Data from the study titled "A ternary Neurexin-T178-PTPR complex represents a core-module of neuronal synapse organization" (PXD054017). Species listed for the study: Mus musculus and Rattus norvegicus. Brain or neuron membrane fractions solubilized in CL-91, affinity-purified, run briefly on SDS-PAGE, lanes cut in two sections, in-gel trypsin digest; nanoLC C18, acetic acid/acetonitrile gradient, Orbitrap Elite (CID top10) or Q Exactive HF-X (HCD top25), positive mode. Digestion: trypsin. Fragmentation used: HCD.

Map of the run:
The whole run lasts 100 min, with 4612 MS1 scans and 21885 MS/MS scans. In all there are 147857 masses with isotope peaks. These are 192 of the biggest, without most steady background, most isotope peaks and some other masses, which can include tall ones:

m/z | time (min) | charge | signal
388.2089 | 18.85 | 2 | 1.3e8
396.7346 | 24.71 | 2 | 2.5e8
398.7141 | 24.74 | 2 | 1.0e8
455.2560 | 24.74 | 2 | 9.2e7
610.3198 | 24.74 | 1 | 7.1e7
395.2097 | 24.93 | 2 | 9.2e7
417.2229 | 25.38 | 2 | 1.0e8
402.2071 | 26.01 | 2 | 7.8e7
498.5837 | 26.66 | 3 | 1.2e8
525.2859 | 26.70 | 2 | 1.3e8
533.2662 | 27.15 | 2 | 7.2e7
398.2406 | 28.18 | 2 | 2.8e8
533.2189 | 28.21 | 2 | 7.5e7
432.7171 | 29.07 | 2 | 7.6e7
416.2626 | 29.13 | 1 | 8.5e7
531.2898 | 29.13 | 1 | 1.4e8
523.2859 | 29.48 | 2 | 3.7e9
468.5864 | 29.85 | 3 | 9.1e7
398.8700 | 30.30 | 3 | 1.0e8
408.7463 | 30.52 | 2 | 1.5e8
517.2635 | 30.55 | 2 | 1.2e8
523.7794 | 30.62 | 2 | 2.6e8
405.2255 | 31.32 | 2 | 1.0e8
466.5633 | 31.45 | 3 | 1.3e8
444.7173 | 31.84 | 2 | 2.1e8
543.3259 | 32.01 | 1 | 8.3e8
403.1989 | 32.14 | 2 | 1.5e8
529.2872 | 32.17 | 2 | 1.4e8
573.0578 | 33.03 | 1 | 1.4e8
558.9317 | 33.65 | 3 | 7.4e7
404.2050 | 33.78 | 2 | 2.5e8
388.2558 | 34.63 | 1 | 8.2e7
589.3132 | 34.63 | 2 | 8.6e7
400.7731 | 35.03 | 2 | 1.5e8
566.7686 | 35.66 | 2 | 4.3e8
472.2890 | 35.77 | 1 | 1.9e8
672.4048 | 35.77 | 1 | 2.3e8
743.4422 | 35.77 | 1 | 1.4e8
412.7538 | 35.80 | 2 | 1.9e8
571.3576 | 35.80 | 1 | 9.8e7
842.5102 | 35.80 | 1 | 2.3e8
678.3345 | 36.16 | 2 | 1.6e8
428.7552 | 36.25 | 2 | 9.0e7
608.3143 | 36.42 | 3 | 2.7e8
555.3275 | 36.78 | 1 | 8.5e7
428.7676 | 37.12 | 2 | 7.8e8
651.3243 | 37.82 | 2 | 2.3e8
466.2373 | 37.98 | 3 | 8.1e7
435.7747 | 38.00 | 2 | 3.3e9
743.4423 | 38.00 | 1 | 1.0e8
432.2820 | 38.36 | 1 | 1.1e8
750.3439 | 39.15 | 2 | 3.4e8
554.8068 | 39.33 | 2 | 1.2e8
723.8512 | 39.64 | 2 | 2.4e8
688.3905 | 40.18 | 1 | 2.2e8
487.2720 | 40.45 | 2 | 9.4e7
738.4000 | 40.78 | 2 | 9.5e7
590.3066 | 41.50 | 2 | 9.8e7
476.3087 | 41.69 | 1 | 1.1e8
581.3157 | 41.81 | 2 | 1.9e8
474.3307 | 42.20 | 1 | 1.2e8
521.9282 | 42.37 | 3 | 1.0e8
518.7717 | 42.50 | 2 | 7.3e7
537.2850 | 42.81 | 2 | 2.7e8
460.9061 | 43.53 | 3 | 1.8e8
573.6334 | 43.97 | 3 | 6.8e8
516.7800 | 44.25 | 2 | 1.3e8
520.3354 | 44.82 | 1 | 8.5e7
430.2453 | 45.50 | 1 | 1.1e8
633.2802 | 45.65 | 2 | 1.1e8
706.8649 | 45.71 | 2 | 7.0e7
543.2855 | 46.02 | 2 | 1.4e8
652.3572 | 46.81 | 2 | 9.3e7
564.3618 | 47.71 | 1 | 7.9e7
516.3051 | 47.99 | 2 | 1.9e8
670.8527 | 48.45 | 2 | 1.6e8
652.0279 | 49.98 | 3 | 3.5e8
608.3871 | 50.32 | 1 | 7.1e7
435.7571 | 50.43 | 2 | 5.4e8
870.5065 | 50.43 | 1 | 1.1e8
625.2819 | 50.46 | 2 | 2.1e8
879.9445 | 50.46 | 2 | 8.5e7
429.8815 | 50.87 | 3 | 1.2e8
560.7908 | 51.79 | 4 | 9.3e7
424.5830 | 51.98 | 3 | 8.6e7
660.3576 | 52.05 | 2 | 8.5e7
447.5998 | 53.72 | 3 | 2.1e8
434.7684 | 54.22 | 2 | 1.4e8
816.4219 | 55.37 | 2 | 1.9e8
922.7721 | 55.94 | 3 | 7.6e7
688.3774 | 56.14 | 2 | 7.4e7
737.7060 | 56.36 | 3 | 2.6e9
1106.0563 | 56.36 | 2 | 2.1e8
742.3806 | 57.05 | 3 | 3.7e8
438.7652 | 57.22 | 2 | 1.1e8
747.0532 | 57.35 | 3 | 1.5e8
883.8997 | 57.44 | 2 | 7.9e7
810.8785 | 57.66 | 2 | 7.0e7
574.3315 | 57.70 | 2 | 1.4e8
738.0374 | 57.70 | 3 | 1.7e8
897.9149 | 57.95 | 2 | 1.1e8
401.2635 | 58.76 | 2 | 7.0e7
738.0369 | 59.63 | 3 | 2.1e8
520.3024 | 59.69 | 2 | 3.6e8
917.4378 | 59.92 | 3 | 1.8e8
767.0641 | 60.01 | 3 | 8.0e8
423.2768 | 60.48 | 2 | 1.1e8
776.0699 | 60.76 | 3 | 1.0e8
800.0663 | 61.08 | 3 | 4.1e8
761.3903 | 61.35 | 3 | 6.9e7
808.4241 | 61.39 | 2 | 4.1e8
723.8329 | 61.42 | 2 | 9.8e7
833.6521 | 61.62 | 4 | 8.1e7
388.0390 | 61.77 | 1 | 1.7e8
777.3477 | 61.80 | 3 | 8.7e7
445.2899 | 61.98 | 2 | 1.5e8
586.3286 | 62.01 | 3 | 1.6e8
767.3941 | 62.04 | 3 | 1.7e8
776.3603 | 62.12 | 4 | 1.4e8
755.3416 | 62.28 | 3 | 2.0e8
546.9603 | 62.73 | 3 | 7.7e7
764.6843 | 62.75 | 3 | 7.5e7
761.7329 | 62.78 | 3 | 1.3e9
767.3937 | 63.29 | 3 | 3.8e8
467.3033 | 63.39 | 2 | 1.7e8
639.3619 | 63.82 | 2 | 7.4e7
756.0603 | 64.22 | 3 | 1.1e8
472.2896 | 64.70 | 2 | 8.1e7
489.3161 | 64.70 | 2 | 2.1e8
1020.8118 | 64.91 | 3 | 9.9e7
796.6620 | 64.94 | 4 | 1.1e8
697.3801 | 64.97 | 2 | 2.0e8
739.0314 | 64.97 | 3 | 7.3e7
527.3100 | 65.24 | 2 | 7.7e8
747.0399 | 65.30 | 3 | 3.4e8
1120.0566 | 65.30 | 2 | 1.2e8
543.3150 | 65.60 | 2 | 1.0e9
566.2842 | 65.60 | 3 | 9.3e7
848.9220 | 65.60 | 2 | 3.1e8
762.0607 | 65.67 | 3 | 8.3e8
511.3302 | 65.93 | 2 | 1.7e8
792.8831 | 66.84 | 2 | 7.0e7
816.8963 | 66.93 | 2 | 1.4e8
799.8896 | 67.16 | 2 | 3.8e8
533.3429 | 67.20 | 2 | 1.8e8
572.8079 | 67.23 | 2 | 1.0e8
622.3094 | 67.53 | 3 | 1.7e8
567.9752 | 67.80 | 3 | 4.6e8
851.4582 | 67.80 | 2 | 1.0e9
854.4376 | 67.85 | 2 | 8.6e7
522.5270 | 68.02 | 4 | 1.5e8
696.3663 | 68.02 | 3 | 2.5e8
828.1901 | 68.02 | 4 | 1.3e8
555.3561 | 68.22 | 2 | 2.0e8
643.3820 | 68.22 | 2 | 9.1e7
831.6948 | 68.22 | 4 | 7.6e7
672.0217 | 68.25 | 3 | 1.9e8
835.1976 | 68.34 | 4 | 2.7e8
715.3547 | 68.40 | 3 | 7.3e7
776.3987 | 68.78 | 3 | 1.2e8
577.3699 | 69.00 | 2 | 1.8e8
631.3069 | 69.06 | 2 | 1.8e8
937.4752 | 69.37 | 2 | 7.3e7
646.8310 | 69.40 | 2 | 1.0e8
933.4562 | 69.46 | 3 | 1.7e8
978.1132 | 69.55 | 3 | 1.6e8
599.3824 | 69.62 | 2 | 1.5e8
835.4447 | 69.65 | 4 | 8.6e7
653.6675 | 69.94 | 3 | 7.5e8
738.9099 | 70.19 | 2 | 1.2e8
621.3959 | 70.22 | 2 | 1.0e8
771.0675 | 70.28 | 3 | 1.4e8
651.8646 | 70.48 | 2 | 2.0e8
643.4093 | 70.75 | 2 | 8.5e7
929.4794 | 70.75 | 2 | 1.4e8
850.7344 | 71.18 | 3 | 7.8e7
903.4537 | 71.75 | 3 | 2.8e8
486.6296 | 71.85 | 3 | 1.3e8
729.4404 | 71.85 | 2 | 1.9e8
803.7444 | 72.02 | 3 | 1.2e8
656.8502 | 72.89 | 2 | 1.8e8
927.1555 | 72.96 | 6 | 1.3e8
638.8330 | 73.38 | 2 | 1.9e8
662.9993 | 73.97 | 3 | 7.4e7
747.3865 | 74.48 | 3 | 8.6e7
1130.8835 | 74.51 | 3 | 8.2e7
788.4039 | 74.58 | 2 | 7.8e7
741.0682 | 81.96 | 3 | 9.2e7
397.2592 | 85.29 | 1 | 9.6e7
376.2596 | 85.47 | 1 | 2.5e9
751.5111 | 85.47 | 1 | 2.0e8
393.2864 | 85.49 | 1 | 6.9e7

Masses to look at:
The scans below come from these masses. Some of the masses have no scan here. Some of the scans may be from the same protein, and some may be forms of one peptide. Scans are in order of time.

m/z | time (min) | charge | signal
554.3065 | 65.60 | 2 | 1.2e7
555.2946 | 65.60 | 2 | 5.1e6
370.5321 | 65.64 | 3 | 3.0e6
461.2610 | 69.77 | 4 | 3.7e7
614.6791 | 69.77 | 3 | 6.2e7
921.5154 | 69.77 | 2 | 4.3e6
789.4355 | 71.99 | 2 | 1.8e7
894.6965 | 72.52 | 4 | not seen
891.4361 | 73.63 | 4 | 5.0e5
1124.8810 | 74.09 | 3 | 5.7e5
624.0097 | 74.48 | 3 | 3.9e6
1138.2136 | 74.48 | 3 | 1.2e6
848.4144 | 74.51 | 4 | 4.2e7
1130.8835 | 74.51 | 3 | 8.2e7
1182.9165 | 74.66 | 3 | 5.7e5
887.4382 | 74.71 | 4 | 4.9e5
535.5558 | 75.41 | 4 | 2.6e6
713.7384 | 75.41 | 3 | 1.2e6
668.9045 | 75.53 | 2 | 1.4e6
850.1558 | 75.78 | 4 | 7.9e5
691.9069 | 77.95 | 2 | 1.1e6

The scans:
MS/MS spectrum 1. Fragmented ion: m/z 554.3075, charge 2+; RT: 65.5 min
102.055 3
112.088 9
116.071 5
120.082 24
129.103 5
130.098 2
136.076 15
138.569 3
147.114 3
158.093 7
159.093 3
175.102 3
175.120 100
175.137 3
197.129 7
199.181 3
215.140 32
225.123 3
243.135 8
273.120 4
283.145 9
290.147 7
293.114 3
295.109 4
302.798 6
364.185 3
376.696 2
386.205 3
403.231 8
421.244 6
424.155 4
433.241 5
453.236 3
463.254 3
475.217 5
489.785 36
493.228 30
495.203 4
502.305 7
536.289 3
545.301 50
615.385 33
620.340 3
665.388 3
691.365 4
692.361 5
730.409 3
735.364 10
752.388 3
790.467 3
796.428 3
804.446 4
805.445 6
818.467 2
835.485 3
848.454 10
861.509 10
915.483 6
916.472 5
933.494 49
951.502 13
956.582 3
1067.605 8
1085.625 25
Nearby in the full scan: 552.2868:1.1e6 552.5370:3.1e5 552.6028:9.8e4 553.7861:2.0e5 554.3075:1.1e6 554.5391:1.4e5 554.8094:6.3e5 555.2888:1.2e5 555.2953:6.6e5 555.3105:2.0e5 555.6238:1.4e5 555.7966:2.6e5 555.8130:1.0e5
Sequences that fit: unidentified

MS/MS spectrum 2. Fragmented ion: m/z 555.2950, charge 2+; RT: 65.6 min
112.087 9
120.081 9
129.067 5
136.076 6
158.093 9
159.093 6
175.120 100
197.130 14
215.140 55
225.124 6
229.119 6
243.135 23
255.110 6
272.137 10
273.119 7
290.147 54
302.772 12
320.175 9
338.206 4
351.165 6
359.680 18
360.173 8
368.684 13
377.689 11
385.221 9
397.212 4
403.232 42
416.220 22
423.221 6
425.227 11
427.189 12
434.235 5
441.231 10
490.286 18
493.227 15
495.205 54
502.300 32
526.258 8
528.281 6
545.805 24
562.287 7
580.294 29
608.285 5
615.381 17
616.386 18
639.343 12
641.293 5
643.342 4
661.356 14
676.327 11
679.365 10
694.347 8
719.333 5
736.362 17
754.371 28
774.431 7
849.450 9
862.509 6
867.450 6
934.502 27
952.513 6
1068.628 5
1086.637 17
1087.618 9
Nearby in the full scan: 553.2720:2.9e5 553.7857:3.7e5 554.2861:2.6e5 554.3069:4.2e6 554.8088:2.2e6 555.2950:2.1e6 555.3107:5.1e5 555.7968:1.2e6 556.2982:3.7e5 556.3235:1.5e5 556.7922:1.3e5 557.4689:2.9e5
Sequences that fit:
#1 EIIDLVLDR with an aluminium ion in place of three protons (+23.958 Da); the site is not settled - probable
Fragment annotation:
y1	175.120
y2	290.147
y3	403.232
y4	502.300
y5	615.381
y6	754.371
y6++	377.689
y7	867.450
y7++	434.235
b2	243.135
b4	495.205
b5	608.285
y1-NH3	158.093
y2-H2O	272.137
y2-NH3	273.119
y3-H2O	385.221
y6-H2O	736.362
y6-H2O++	368.684
y7-H2O	849.450
y7-H2O++	425.227
b2-H2O	225.124
b3-H2O	338.206
a2	215.140
a5	580.294
internal LD	229.119
Imm-R-NH3	112.087

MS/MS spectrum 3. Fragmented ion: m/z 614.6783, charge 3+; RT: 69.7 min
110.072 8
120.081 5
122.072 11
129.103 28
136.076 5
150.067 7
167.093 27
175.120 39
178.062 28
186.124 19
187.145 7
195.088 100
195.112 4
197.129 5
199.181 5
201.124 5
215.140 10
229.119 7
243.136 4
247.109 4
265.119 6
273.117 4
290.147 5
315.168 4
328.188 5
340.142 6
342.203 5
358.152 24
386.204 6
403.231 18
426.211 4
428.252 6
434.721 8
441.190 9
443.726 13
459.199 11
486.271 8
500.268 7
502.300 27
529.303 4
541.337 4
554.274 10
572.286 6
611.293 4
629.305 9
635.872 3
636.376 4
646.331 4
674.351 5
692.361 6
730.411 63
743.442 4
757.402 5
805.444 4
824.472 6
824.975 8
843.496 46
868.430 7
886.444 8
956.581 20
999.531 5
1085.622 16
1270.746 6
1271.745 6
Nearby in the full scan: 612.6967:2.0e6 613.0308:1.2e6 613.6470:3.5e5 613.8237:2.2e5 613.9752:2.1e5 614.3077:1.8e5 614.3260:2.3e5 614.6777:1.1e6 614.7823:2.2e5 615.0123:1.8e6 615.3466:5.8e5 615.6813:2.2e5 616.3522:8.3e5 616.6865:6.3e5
Relative to scan 2, the neutral mass is about 732.44 Da heavier. The peaks in common include that scan's y1, y2, y3 and y4.
Sequences that fit:
#1 GHYTIGKEIIDLVLDR - confident
Fragment annotation:
y1	175.120
y2	290.147
y3	403.231
y4	502.300
y6	730.411
y7	843.496
y8	956.581
y9	1085.622
y11	1270.746
y11++	635.872
y14++	824.472
b2	195.088
b3	358.152
b4	459.199
b5	572.286
b6	629.305
b7	757.402
b8	886.444
b8++	443.726
b9	999.531
b9++	500.268
y2-NH3	273.117
y3-NH3	386.204
b3-H2O	340.142
b4-H2O	441.190
b5-H2O	554.274
b6-H2O	611.293
b8-H2O	868.430
b8-H2O++	434.721
a2	167.093
internal GK	186.124
internal TI-CO	187.145
internal TI-H2O	197.129
internal ID-CO	201.124
internal TI	215.140
internal ID	229.119
internal EI	243.136
internal YT-H2O	247.109
internal YT	265.119
internal GKE	315.168
internal DLV	328.188
internal IID	342.203
internal IGKE	428.252
Imm-H	110.072
Imm-Y	136.076
y11++ isotope	636.376
y14++ isotope	824.975
y11 isotope	1271.745

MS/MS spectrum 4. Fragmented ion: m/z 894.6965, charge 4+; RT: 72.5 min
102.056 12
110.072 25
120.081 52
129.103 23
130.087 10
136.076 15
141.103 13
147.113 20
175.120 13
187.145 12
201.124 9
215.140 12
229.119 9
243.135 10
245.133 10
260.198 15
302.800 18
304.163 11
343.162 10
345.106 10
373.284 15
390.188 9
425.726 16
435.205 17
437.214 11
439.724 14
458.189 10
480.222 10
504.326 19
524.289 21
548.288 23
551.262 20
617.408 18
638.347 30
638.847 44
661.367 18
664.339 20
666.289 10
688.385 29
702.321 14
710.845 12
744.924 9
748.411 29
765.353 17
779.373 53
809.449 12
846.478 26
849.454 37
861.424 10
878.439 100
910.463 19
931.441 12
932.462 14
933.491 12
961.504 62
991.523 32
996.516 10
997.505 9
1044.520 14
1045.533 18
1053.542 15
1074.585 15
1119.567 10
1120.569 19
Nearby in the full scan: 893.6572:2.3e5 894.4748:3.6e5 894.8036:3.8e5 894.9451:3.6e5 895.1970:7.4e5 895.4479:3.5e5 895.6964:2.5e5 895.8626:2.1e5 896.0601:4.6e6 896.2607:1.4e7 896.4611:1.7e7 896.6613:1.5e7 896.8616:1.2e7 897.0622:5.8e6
Sequences that fit:
#1 KLAD(+57.02)QC(+57.02)TGLQGFLVFHSFGGGTGSGFTSLLMER - unlikely
#2 (+57.02)-KLADQC(+57.02)TGLQGFLVFHSFGGGTGSGFTSLLMER - unlikely
#3 K(+57.02)LADQC(+57.02)TGLQGFLVFHSFGGGTGSGFTSLLMER - unlikely
Same sequence; the site is what is uncertain.
Fragment annotation for the first candidate:
y1	175.120
y2	304.163
y3	435.205
y4	548.288
y5	661.367
y6	748.411
y7	849.454
y8	996.516
y9	1053.542
b8	931.441
b9	1044.520
b18-NH3++	1045.533
Imm-E	102.056
Imm-H	110.072
Imm-F	120.081

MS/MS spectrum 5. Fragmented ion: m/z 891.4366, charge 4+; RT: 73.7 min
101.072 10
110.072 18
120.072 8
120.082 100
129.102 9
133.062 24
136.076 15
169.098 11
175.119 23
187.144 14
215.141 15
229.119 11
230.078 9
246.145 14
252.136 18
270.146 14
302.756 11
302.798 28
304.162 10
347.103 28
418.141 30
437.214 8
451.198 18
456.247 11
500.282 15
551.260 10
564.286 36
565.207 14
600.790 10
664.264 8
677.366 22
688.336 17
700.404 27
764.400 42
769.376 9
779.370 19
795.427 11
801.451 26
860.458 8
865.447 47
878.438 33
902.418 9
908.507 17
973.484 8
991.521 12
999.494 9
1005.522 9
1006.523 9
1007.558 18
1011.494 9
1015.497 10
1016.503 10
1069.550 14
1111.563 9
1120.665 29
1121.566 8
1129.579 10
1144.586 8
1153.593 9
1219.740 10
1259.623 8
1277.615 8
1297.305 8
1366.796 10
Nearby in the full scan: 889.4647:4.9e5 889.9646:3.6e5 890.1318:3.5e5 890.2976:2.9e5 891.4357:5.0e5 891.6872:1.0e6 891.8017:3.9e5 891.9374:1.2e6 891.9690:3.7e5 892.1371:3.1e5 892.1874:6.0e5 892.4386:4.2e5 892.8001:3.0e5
Sequences that fit:
#1 (+27.99)-KLADQC(+57.02)TGLQGFLVFHSFGGGTGSGFTSLLM(+15.99)ER - unlikely
#2 K(+27.99)LADQC(+57.02)TGLQGFLVFHSFGGGTGSGFTSLLM(+15.99)ER - unlikely
Same sequence; the site is what is uncertain.
Fragment annotation for the first candidate:
y1	175.119
y2	304.162
y3	451.198
y4	564.286
y5	677.366
y6	764.400
y7	865.447
y9	1069.550
b4	456.247
b8	902.418
b9	1015.497
b11++	600.790
y4-CH4SO	500.282
y6-CH4SO	700.404
y7-CH4SO	801.451
a1	129.102
Imm-Q	101.072
Imm-H	110.072
Imm-F	120.082
b9 isotope	1016.503

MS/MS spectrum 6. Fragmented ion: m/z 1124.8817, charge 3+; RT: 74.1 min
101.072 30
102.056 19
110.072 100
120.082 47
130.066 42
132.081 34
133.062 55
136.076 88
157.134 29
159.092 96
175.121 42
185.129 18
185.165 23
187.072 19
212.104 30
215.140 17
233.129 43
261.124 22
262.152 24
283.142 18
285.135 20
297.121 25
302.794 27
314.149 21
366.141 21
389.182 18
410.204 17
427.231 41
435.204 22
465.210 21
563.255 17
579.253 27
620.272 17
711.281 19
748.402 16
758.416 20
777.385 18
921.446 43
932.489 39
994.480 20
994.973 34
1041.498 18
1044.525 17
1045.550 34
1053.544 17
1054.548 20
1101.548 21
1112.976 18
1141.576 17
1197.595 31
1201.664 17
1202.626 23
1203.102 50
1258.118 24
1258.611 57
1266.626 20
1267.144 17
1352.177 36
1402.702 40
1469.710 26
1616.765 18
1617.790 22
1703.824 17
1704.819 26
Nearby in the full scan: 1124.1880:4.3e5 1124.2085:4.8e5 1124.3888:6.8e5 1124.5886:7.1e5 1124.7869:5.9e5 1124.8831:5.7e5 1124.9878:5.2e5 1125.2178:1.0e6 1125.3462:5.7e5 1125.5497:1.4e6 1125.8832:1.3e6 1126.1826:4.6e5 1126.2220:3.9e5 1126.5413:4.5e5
Sequences that fit:
#1 LAD(-18.01)QC(+57.02)TGLQGFLVFHSFGGGTGSGFTSLLMER - unlikely
Fragment annotation:
y1	175.121
y3	435.204
y6	748.402
y9	1053.544
y11	1197.595
y15	1469.710
y16	1616.765
y17	1703.824
y19++	994.480
y24++	1266.626
b2	185.129
b4	410.204
y24-NH3++	1258.118
b7-NH3	711.281
a2	157.134
internal AD(-18.01)Q	297.121
Imm-Q	101.072
Imm-E	102.056
Imm-H	110.072
Imm-F	120.082
y9 isotope	1054.548
y24-NH3++ isotope	1258.611
y17 isotope	1704.819

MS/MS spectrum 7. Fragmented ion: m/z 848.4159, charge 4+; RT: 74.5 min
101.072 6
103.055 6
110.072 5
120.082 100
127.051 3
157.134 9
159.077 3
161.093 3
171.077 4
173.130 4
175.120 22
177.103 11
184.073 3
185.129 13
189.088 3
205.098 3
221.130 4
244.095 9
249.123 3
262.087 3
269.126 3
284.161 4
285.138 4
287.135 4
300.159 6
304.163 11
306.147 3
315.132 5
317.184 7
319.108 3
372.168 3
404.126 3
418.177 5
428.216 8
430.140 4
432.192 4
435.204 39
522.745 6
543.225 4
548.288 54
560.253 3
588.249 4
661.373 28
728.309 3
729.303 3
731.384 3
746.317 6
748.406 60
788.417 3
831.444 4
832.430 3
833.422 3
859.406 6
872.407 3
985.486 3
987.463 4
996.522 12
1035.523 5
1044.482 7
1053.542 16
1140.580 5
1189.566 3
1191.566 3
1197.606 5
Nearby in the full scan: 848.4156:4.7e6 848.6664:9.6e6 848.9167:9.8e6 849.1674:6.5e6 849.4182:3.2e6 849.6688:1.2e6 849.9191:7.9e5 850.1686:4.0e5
Sequences that fit:
#1 LADQC(+57.02)TGLQGFLVFHSFGGGTGSGFTSLLMER - confident
Fragment annotation:
y1	175.120
y2	304.163
y3	435.204
y4	548.288
y5	661.373
y6	748.406
y8	996.522
y9	1053.542
y10	1140.580
y11	1197.606
b2	185.129
b3	300.159
b4	428.216
b5	588.249
b7	746.317
b8	859.406
b9	987.463
b10	1044.482
y2-NH3	287.135
y3-NH3	418.177
y6-NH3	731.384
y7-H2O	831.444
y7-NH3	832.430
b7-H2O	728.309
a2	157.134
a5	560.253
internal TG	159.077
internal TS-CO	161.093
internal TS-H2O	171.077
internal GF-CO	177.103
internal TS	189.088
internal GF	205.098
internal FT-CO	221.130
internal DQ	244.095
internal FT	249.123
internal C(+57.02)T	262.087
internal FH	285.138
internal GFT	306.147
internal ADQ	315.132
internal C(+57.02)TG	319.108
internal FHS	372.168
internal DQC(+57.02)	404.126
internal C(+57.02)TGL	432.192
Imm-Q	101.072
Imm-H	110.072
Imm-F	120.082

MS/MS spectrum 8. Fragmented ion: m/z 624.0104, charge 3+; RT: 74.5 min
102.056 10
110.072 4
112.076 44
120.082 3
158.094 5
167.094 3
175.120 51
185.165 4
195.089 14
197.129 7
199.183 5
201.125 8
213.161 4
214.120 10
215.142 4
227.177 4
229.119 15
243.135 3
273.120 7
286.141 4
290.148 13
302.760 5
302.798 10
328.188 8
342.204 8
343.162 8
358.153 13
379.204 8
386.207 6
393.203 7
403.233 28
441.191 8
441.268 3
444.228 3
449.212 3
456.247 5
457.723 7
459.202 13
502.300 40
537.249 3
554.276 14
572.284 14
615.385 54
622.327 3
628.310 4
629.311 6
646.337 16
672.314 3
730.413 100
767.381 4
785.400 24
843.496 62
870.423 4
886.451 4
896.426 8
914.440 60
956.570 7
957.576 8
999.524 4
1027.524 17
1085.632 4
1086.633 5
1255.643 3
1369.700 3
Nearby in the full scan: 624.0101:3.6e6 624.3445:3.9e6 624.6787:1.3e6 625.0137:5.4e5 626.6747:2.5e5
Relative to scan 3, the neutral mass is about 28.00 Da heavier. The peaks in common include that scan's b6, y1, y2, y3, y4, y6, y7 and y9. Shifted by that mass, divided by the ion's charge: scan 3's b7 to 785.400, b8 to 914.440, b8++ to 457.723, b9 to 1027.524.
Sequences that fit:
#1 GHYTIGK(+27.99)EIIDLVLDR - probable
Fragment annotation:
y1	175.120
y2	290.148
y3	403.233
y4	502.300
y5	615.385
y6	730.413
y7	843.496
y9	1085.632
b2	195.089
b3	358.153
b4	459.202
b5	572.284
b6	629.311
b7	785.400
b7++	393.203
b8	914.440
b8++	457.723
b9	1027.524
b11	1255.643
y1-NH3	158.094
y2-NH3	273.120
y3-NH3	386.207
b4-H2O	441.191
b5-H2O	554.276
b7-H2O	767.381
b8-H2O	896.426
b8-NH3++	449.212
a2	167.094
a8	886.451
a9	999.524
internal LV-CO	185.165
internal TI-H2O	197.129
internal II-CO	199.183
internal ID-CO	201.125
internal LV	213.161
internal GK(+27.99)	214.120
internal TI	215.142
internal II	227.177
internal ID	229.119
internal EI	243.135
internal K(+27.99)E	286.141
internal DLV	328.188
internal IID	342.204
internal GK(+27.99)E	343.162
internal IGK(+27.99)E	456.247
Imm-E	102.056
Imm-H	110.072
y9 isotope	1086.633

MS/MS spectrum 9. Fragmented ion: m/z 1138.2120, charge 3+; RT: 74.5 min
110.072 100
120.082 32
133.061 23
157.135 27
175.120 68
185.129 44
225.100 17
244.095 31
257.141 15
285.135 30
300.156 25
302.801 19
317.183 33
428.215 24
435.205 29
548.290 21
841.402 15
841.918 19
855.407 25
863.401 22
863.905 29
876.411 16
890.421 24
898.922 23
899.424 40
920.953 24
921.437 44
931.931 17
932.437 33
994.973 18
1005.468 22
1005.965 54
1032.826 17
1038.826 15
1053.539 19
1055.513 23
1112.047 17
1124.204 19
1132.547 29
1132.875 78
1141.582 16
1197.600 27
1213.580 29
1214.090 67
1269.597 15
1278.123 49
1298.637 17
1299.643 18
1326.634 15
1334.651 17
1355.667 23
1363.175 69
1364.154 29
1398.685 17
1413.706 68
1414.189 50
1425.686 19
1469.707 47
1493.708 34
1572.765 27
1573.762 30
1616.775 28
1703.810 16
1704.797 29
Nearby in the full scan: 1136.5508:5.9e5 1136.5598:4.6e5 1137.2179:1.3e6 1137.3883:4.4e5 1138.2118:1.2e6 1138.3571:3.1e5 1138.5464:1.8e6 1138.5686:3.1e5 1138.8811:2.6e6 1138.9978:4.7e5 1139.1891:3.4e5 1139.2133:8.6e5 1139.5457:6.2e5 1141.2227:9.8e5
Sequences that fit: unassigned

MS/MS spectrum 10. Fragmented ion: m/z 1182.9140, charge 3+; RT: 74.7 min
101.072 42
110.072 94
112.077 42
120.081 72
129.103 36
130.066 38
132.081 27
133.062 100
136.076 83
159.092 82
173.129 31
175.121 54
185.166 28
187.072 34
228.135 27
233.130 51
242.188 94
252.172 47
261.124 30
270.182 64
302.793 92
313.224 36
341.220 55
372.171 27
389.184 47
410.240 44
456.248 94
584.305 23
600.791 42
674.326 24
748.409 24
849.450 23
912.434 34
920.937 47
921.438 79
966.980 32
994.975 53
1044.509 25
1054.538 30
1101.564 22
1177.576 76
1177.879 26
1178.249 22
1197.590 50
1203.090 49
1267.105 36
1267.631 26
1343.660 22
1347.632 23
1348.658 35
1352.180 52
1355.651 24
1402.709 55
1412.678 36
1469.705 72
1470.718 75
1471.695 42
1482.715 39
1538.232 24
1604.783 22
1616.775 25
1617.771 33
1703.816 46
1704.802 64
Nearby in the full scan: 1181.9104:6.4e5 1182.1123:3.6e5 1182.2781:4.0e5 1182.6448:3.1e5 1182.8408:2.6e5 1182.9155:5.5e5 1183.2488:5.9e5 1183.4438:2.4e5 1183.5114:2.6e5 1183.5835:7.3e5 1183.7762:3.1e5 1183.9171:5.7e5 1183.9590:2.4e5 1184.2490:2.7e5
Compared with scan 7, the neutral mass is about 156.09 Da heavier. The peaks in common include scan 7's y1, y6 and y11. Shifted by that mass: scan 7's b2 to 341.220 (b3 here), b3 to 456.248 (b4 here), b4 to 584.305 (b5 here).
Sequences that fit:
#1 (+27.99)-KLADQC(+57.02)TGLQGFLVFHSFGGGTGSGFTSLLMER - possible
#2 K(+27.99)LADQC(+57.02)TGLQGFLVFHSFGGGTGSGFTSLLMER - unlikely
Same sequence; the site is what is uncertain.
Fragment annotation for the first candidate:
y1	175.121
y6	748.409
y7	849.450
y11	1197.590
y13	1355.651
y14	1412.678
y15	1469.705
y16	1616.775
y17	1703.816
y18++	920.937
b2	270.182
b3	341.220
b4	456.248
b5	584.305
b11++	600.791
b12	1347.632
b12++	674.326
y18-NH3++	912.434
b2-H2O	252.172
b25-H2O++	1267.105
a1	129.103
a2	242.188
a3	313.224
internal AD	187.072
Imm-Q	101.072
Imm-H	110.072
Imm-F	120.081
y18++ isotope	921.438
y15 isotope	1470.718
y16 isotope	1617.771

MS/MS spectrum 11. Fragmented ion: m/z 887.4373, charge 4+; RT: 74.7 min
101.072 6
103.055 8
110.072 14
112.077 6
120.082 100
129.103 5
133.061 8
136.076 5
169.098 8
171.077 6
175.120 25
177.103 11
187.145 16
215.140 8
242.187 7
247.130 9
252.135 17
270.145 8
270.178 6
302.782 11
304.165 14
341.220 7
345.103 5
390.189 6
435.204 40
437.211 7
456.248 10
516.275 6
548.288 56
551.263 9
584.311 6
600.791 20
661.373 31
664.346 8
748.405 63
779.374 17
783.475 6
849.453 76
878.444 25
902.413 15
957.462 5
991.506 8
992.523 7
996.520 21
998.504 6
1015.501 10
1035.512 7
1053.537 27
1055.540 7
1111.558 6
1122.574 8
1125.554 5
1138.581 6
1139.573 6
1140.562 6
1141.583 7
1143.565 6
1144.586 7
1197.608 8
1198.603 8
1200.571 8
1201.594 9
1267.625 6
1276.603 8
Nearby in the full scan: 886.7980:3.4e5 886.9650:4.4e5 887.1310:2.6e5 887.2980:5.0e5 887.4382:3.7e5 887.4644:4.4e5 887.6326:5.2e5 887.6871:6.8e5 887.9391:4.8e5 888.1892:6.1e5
Compared with scan 7, the neutral mass is about 156.09 Da heavier. Shared peaks include scan 7's y3, y4, y5, y6, y8, y9, y10 and y11. Shifted by that mass: scan 7's b2 to 341.220 (b3 here), b3 to 456.248 (b4 here), b4 to 584.311 (b5 here), b7 to 902.413 (b8 here), b8 to 1015.501 (b9 here).
Sequences that fit:
#1 (+27.99)-KLADQC(+57.02)TGLQGFLVFHSFGGGTGSGFTSLLMER - likely
Fragment annotation:
y1	175.120
y2	304.165
y3	435.204
y4	548.288
y5	661.373
y6	748.405
y7	849.453
y8	996.520
y9	1053.537
y10	1140.562
y11	1197.608
b2	270.178
b3	341.220
b4	456.248
b5	584.311
b8	902.413
b9	1015.501
b10	1143.565
b11	1200.571
b11++	600.791
y10-H2O	1122.574
b10-H2O	1125.554
b17-NH3++	957.462
a1	129.103
a2	242.187
Imm-Q	101.072
Imm-H	110.072
Imm-F	120.082
y11 isotope	1198.603

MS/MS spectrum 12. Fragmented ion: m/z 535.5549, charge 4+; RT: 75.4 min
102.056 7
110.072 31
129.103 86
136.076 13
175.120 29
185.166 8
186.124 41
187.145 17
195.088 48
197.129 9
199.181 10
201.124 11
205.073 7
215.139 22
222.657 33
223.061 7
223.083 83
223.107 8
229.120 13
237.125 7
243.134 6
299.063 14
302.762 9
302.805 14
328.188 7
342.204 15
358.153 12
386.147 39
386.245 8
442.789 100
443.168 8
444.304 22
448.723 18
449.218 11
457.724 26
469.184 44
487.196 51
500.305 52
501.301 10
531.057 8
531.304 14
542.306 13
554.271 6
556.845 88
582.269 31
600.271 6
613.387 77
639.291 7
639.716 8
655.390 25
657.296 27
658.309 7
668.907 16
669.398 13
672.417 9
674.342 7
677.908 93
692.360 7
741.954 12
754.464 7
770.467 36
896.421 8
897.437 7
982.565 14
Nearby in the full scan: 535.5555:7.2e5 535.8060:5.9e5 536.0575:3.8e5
Relative to scan 8, the neutral mass is about 269.18 Da heavier. Shared peaks include that scan's b8++ and y1. Shifted by that mass: that scan's y3 to 672.417 (y5 here).
Sequences that fit:
#1 (+27.99)-GHYTIGKEIIDLVLDRIR - probable
Fragment annotation:
y1	175.120
y3	444.304
y3++	222.657
y5	672.417
y6++	386.245
y7++	442.789
y8++	500.305
y9++	556.845
y10++	613.387
y11++	677.908
y12++	741.954
y13++	770.467
y16+++	639.716
b2	223.083
b3	386.147
b4	487.196
b5	600.271
b6	657.296
b8++	457.724
y4-NH3	542.306
y5-NH3	655.390
y6-NH3	754.464
y8-NH3	982.565
y11-H2O++	668.907
y11-NH3++	669.398
b2-H2O	205.073
b4-H2O	469.184
b5-H2O	582.269
b6-H2O	639.291
b8-H2O	896.421
b8-H2O++	448.723
a2	195.088
a3	358.153
precursor-H2O++++	531.057
precursor-NH3++++	531.304
internal GK	186.124
internal TI-CO	187.145
internal TI-H2O	197.129
internal ID-CO	201.124
internal TI	215.139
internal ID	229.120
internal EI	243.134
internal DLV	328.188
internal IID	342.204
Imm-E	102.056
Imm-H	110.072
Imm-Y	136.076

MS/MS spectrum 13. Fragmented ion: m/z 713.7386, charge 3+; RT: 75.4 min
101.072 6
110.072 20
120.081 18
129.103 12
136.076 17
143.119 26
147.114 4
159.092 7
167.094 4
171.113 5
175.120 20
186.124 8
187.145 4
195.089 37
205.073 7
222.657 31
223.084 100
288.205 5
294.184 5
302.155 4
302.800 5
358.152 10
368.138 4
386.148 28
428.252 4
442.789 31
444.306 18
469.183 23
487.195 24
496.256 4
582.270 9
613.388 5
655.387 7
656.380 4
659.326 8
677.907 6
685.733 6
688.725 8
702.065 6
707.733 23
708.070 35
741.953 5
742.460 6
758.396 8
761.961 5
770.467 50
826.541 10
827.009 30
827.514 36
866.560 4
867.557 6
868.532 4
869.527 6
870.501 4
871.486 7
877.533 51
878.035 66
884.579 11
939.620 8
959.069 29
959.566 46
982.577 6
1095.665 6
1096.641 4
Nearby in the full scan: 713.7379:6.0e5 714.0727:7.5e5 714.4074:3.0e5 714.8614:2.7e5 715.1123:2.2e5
The same neutral mass as scan 12, at another charge and at about the same time. The peaks in common include scan 12's y1, y3, y3++, y7++, y10++, y11++, y12++ and y13++.
Sequences that fit:
#1 (+27.99)-GHYTIGKEIIDLVLDRIR - probable
Fragment annotation:
y1	175.120
y2	288.205
y3	444.306
y3++	222.657
y7	884.579
y7++	442.789
y10++	613.388
y11++	677.907
y12++	741.953
y13++	770.467
y14++	827.009
y15++	877.533
y16++	959.069
b2	223.084
b3	386.148
b4	487.195
y5-NH3	655.387
y7-H2O	866.560
y8-NH3	982.577
y9-NH3	1095.665
y13-NH3++	761.961
y15-H2O++	868.532
b2-H2O	205.073
b3-H2O	368.138
b4-H2O	469.183
b5-H2O	582.270
a2	195.089
a3	358.152
precursor-H2O+++	707.733
internal IG-CO	143.119
internal IG	171.113
internal GK	186.124
internal IGKE	428.252
Imm-H	110.072
Imm-Y	136.076
precursor-H2O+++ isotope	708.070
y12++ isotope	742.460
y14++ isotope	827.514
y15++ isotope	878.035
y16++ isotope	959.566

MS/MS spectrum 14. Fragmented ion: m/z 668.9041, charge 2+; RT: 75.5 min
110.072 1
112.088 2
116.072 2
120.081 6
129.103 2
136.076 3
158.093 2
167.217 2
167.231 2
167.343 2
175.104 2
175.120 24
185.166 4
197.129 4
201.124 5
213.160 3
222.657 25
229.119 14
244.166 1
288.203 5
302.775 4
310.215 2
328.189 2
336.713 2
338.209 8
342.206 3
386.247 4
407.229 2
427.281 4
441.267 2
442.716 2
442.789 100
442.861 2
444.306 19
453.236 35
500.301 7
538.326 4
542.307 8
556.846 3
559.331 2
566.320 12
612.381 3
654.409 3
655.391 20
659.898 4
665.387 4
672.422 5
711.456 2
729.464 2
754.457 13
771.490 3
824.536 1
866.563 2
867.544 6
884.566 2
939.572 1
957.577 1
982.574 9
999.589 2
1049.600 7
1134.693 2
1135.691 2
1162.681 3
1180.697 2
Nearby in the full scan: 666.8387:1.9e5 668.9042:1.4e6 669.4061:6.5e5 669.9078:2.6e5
Compared with scan 12, the neutral mass is about 802.40 Da lighter. Recurring here: that scan's y1, y3, y5, y6++, y7++, y8++ and y9++.
Sequences that fit:
#1 (-18.01)-EIIDLVLDRIR - likely
Fragment annotation:
y1	175.120
y2	288.203
y3	444.306
y4	559.331
y5	672.422
y5++	336.713
y6	771.490
y6++	386.247
y7	884.566
y7++	442.789
y8	999.589
y8++	500.301
y9++	556.846
b3	338.209
b4	453.236
b5	566.320
b6	665.387
b9	1049.600
b10	1162.681
y1-NH3	158.093
y3-NH3	427.281
y4-NH3	542.307
y5-H2O	654.409
y5-NH3	655.391
y6-NH3	754.457
y7-H2O	866.563
y7-NH3	867.544
y8-NH3	982.574
a2	197.129
a3	310.215
a5	538.326
a10	1134.693
precursor-H2O++	659.898
internal LV-CO	185.166
internal ID-CO	201.124
internal LV	213.160
internal ID	229.119
internal DLV	328.189
internal IID	342.206
Imm-R-NH3	112.088
a10 isotope	1135.691

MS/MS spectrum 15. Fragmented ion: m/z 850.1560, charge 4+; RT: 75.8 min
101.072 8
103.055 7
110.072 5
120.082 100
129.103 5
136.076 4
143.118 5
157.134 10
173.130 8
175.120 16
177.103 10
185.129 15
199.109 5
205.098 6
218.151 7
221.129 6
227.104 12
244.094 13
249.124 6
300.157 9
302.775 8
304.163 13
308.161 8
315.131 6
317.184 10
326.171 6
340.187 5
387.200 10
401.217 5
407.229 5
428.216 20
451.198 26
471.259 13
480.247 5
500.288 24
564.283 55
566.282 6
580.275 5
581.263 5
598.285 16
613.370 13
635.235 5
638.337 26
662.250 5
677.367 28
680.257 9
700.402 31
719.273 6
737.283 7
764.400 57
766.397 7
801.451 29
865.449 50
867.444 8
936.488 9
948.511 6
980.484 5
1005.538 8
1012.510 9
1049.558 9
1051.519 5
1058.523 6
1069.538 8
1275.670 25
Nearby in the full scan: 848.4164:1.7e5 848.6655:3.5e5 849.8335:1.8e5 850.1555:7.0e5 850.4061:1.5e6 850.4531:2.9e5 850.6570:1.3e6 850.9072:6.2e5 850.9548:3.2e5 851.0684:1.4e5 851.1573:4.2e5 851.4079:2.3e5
Sequences that fit:
#1 LADQC(+47.98)TGLQGFLVFHSFGGGTGSGFTSLLM(+15.99)ER - possible
Fragment annotation:
y1	175.120
y2	304.163
y3	451.198
y4	564.283
y5	677.367
y6	764.400
y7	865.449
y8	1012.510
y9	1069.538
b2	185.129
b3	300.157
b4	428.216
b6	680.257
b7	737.283
y3-CH4SO	387.200
y4-CH4SO	500.288
y5-CH4SO	613.370
y6-CH4SO	700.402
y7-CH4SO	801.451
y9-CH4SO	1005.538
y9-H2O	1051.519
b6-H2O	662.250
b7-H2O	719.273
a2	157.134
internal GF-CO	177.103
internal GF	205.098
internal FT-CO	221.129
internal DQ	244.094
internal FT	249.124
internal ADQ	315.131
Imm-Q	101.072
Imm-H	110.072
Imm-F	120.082

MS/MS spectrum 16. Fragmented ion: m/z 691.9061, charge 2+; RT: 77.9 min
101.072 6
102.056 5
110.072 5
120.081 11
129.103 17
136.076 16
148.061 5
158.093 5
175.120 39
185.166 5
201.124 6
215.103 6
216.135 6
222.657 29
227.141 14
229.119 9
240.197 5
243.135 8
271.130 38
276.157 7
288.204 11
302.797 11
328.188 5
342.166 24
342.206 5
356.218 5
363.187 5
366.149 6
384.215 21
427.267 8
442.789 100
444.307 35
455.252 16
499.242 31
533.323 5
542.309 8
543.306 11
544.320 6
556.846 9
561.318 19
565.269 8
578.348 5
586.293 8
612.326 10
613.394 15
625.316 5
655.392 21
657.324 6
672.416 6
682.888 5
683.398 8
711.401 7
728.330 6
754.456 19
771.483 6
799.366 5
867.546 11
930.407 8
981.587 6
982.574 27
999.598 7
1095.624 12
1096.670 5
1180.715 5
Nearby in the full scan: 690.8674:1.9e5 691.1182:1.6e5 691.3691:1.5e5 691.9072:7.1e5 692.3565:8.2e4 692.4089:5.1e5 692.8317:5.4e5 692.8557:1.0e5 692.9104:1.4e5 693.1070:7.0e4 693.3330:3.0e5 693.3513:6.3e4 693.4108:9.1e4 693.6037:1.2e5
Compared with scan 12, this peptide measures about 756.39 Da lighter. Shared peaks include that scan's y1, y3, y5, y7++, y9++ and y10++.
Sequences that fit:
#1 (+27.99)-EIIDLVLDRIR - probable
Fragment annotation:
y1	175.120
y2	288.204
y3	444.307
y5	672.416
y6	771.483
y7++	442.789
y8	999.598
y9++	556.846
y10++	613.394
b2	271.130
b3	384.215
b4	499.242
b5	612.326
b6	711.401
y1-NH3	158.093
y4-NH3	542.309
y5-NH3	655.392
y6-NH3	754.456
y7-NH3	867.546
y8-H2O	981.587
y8-NH3	982.574
a2	243.135
a3	356.218
precursor-NH3++	683.398
internal ID-CO	201.124
internal ID	229.119
internal DLV	328.188
internal IID	342.206
Imm-E	102.056

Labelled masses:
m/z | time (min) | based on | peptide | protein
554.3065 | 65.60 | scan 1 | unknown | -
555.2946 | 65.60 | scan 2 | EIIDLVLDR with an aluminium ion in place of three protons (+23.958 Da); the site is not settled | Tuba1a (or a close relative)
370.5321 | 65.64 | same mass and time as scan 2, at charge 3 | EIIDLVLDR, carrying an aluminium ion in place of three protons (+23.958 Da) at an undetermined site | Tuba1a (or a close relative)
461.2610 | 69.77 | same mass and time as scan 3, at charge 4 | GHYTIGKEIIDLVLDR | Tuba1a (or a close relative)
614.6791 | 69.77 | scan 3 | GHYTIGKEIIDLVLDR | Tuba1a (or a close relative)
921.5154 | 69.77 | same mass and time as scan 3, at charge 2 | GHYTIGKEIIDLVLDR | Tuba1a (or a close relative)
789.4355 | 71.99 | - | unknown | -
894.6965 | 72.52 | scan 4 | KLAD(+57.02)QC(+57.02)TGLQGFLVFHSFGGGTGSGFTSLLMER (only a guess) | Tuba1a (or a close relative), if the peptide is right
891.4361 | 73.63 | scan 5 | (+27.99)-KLADQC(+57.02)TGLQGFLVFHSFGGGTGSGFTSLLM(+15.99)ER (only a guess) | Tuba1a (or a close relative), if the peptide is right
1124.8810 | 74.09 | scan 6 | LAD(-18.01)QC(+57.02)TGLQGFLVFHSFGGGTGSGFTSLLMER (only a guess) | Tuba1a (or a close relative), if the peptide is right
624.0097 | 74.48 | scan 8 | GHYTIGK(+27.99)EIIDLVLDR | Tuba1a (or a close relative)
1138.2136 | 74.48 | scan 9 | unknown | -
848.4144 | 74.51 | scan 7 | LADQC(+57.02)TGLQGFLVFHSFGGGTGSGFTSLLMER | Tuba1a (or a close relative)
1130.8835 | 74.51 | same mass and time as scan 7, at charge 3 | LADQC(+57.02)TGLQGFLVFHSFGGGTGSGFTSLLMER | Tuba1a (or a close relative)
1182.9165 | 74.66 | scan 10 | (+27.99)-KLADQC(+57.02)TGLQGFLVFHSFGGGTGSGFTSLLMER (uncertain) | Tuba1a (or a close relative), if the peptide is right
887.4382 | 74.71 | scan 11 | (+27.99)-KLADQC(+57.02)TGLQGFLVFHSFGGGTGSGFTSLLMER (uncertain) | Tuba1a (or a close relative), if the peptide is right
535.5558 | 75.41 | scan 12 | (+27.99)-GHYTIGKEIIDLVLDRIR | Tuba1a (or a close relative)
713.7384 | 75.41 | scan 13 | (+27.99)-GHYTIGKEIIDLVLDRIR | Tuba1a (or a close relative)
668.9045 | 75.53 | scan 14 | (-18.01)-EIIDLVLDRIR (uncertain) | Tuba1a (or a close relative), if the peptide is right
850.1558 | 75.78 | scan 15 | LADQC(+47.98)TGLQGFLVFHSFGGGTGSGFTSLLM(+15.99)ER (only a guess) | Tuba1a (or a close relative), if the peptide is right
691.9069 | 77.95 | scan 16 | (+27.99)-EIIDLVLDRIR | Tuba1a (or a close relative)

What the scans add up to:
- Scans 2, 3, 7, 8, 12, 13 and 16: 5 peptides of Tubulin alpha-1A chain (Tuba1a, P68369, Mus musculus). These scans cover residues 106-123 and 125-156 of its 451 residues. Each could also come from a close relative. Scans 4, 5, 6, 10, 11, 14 and 15 may belong here too.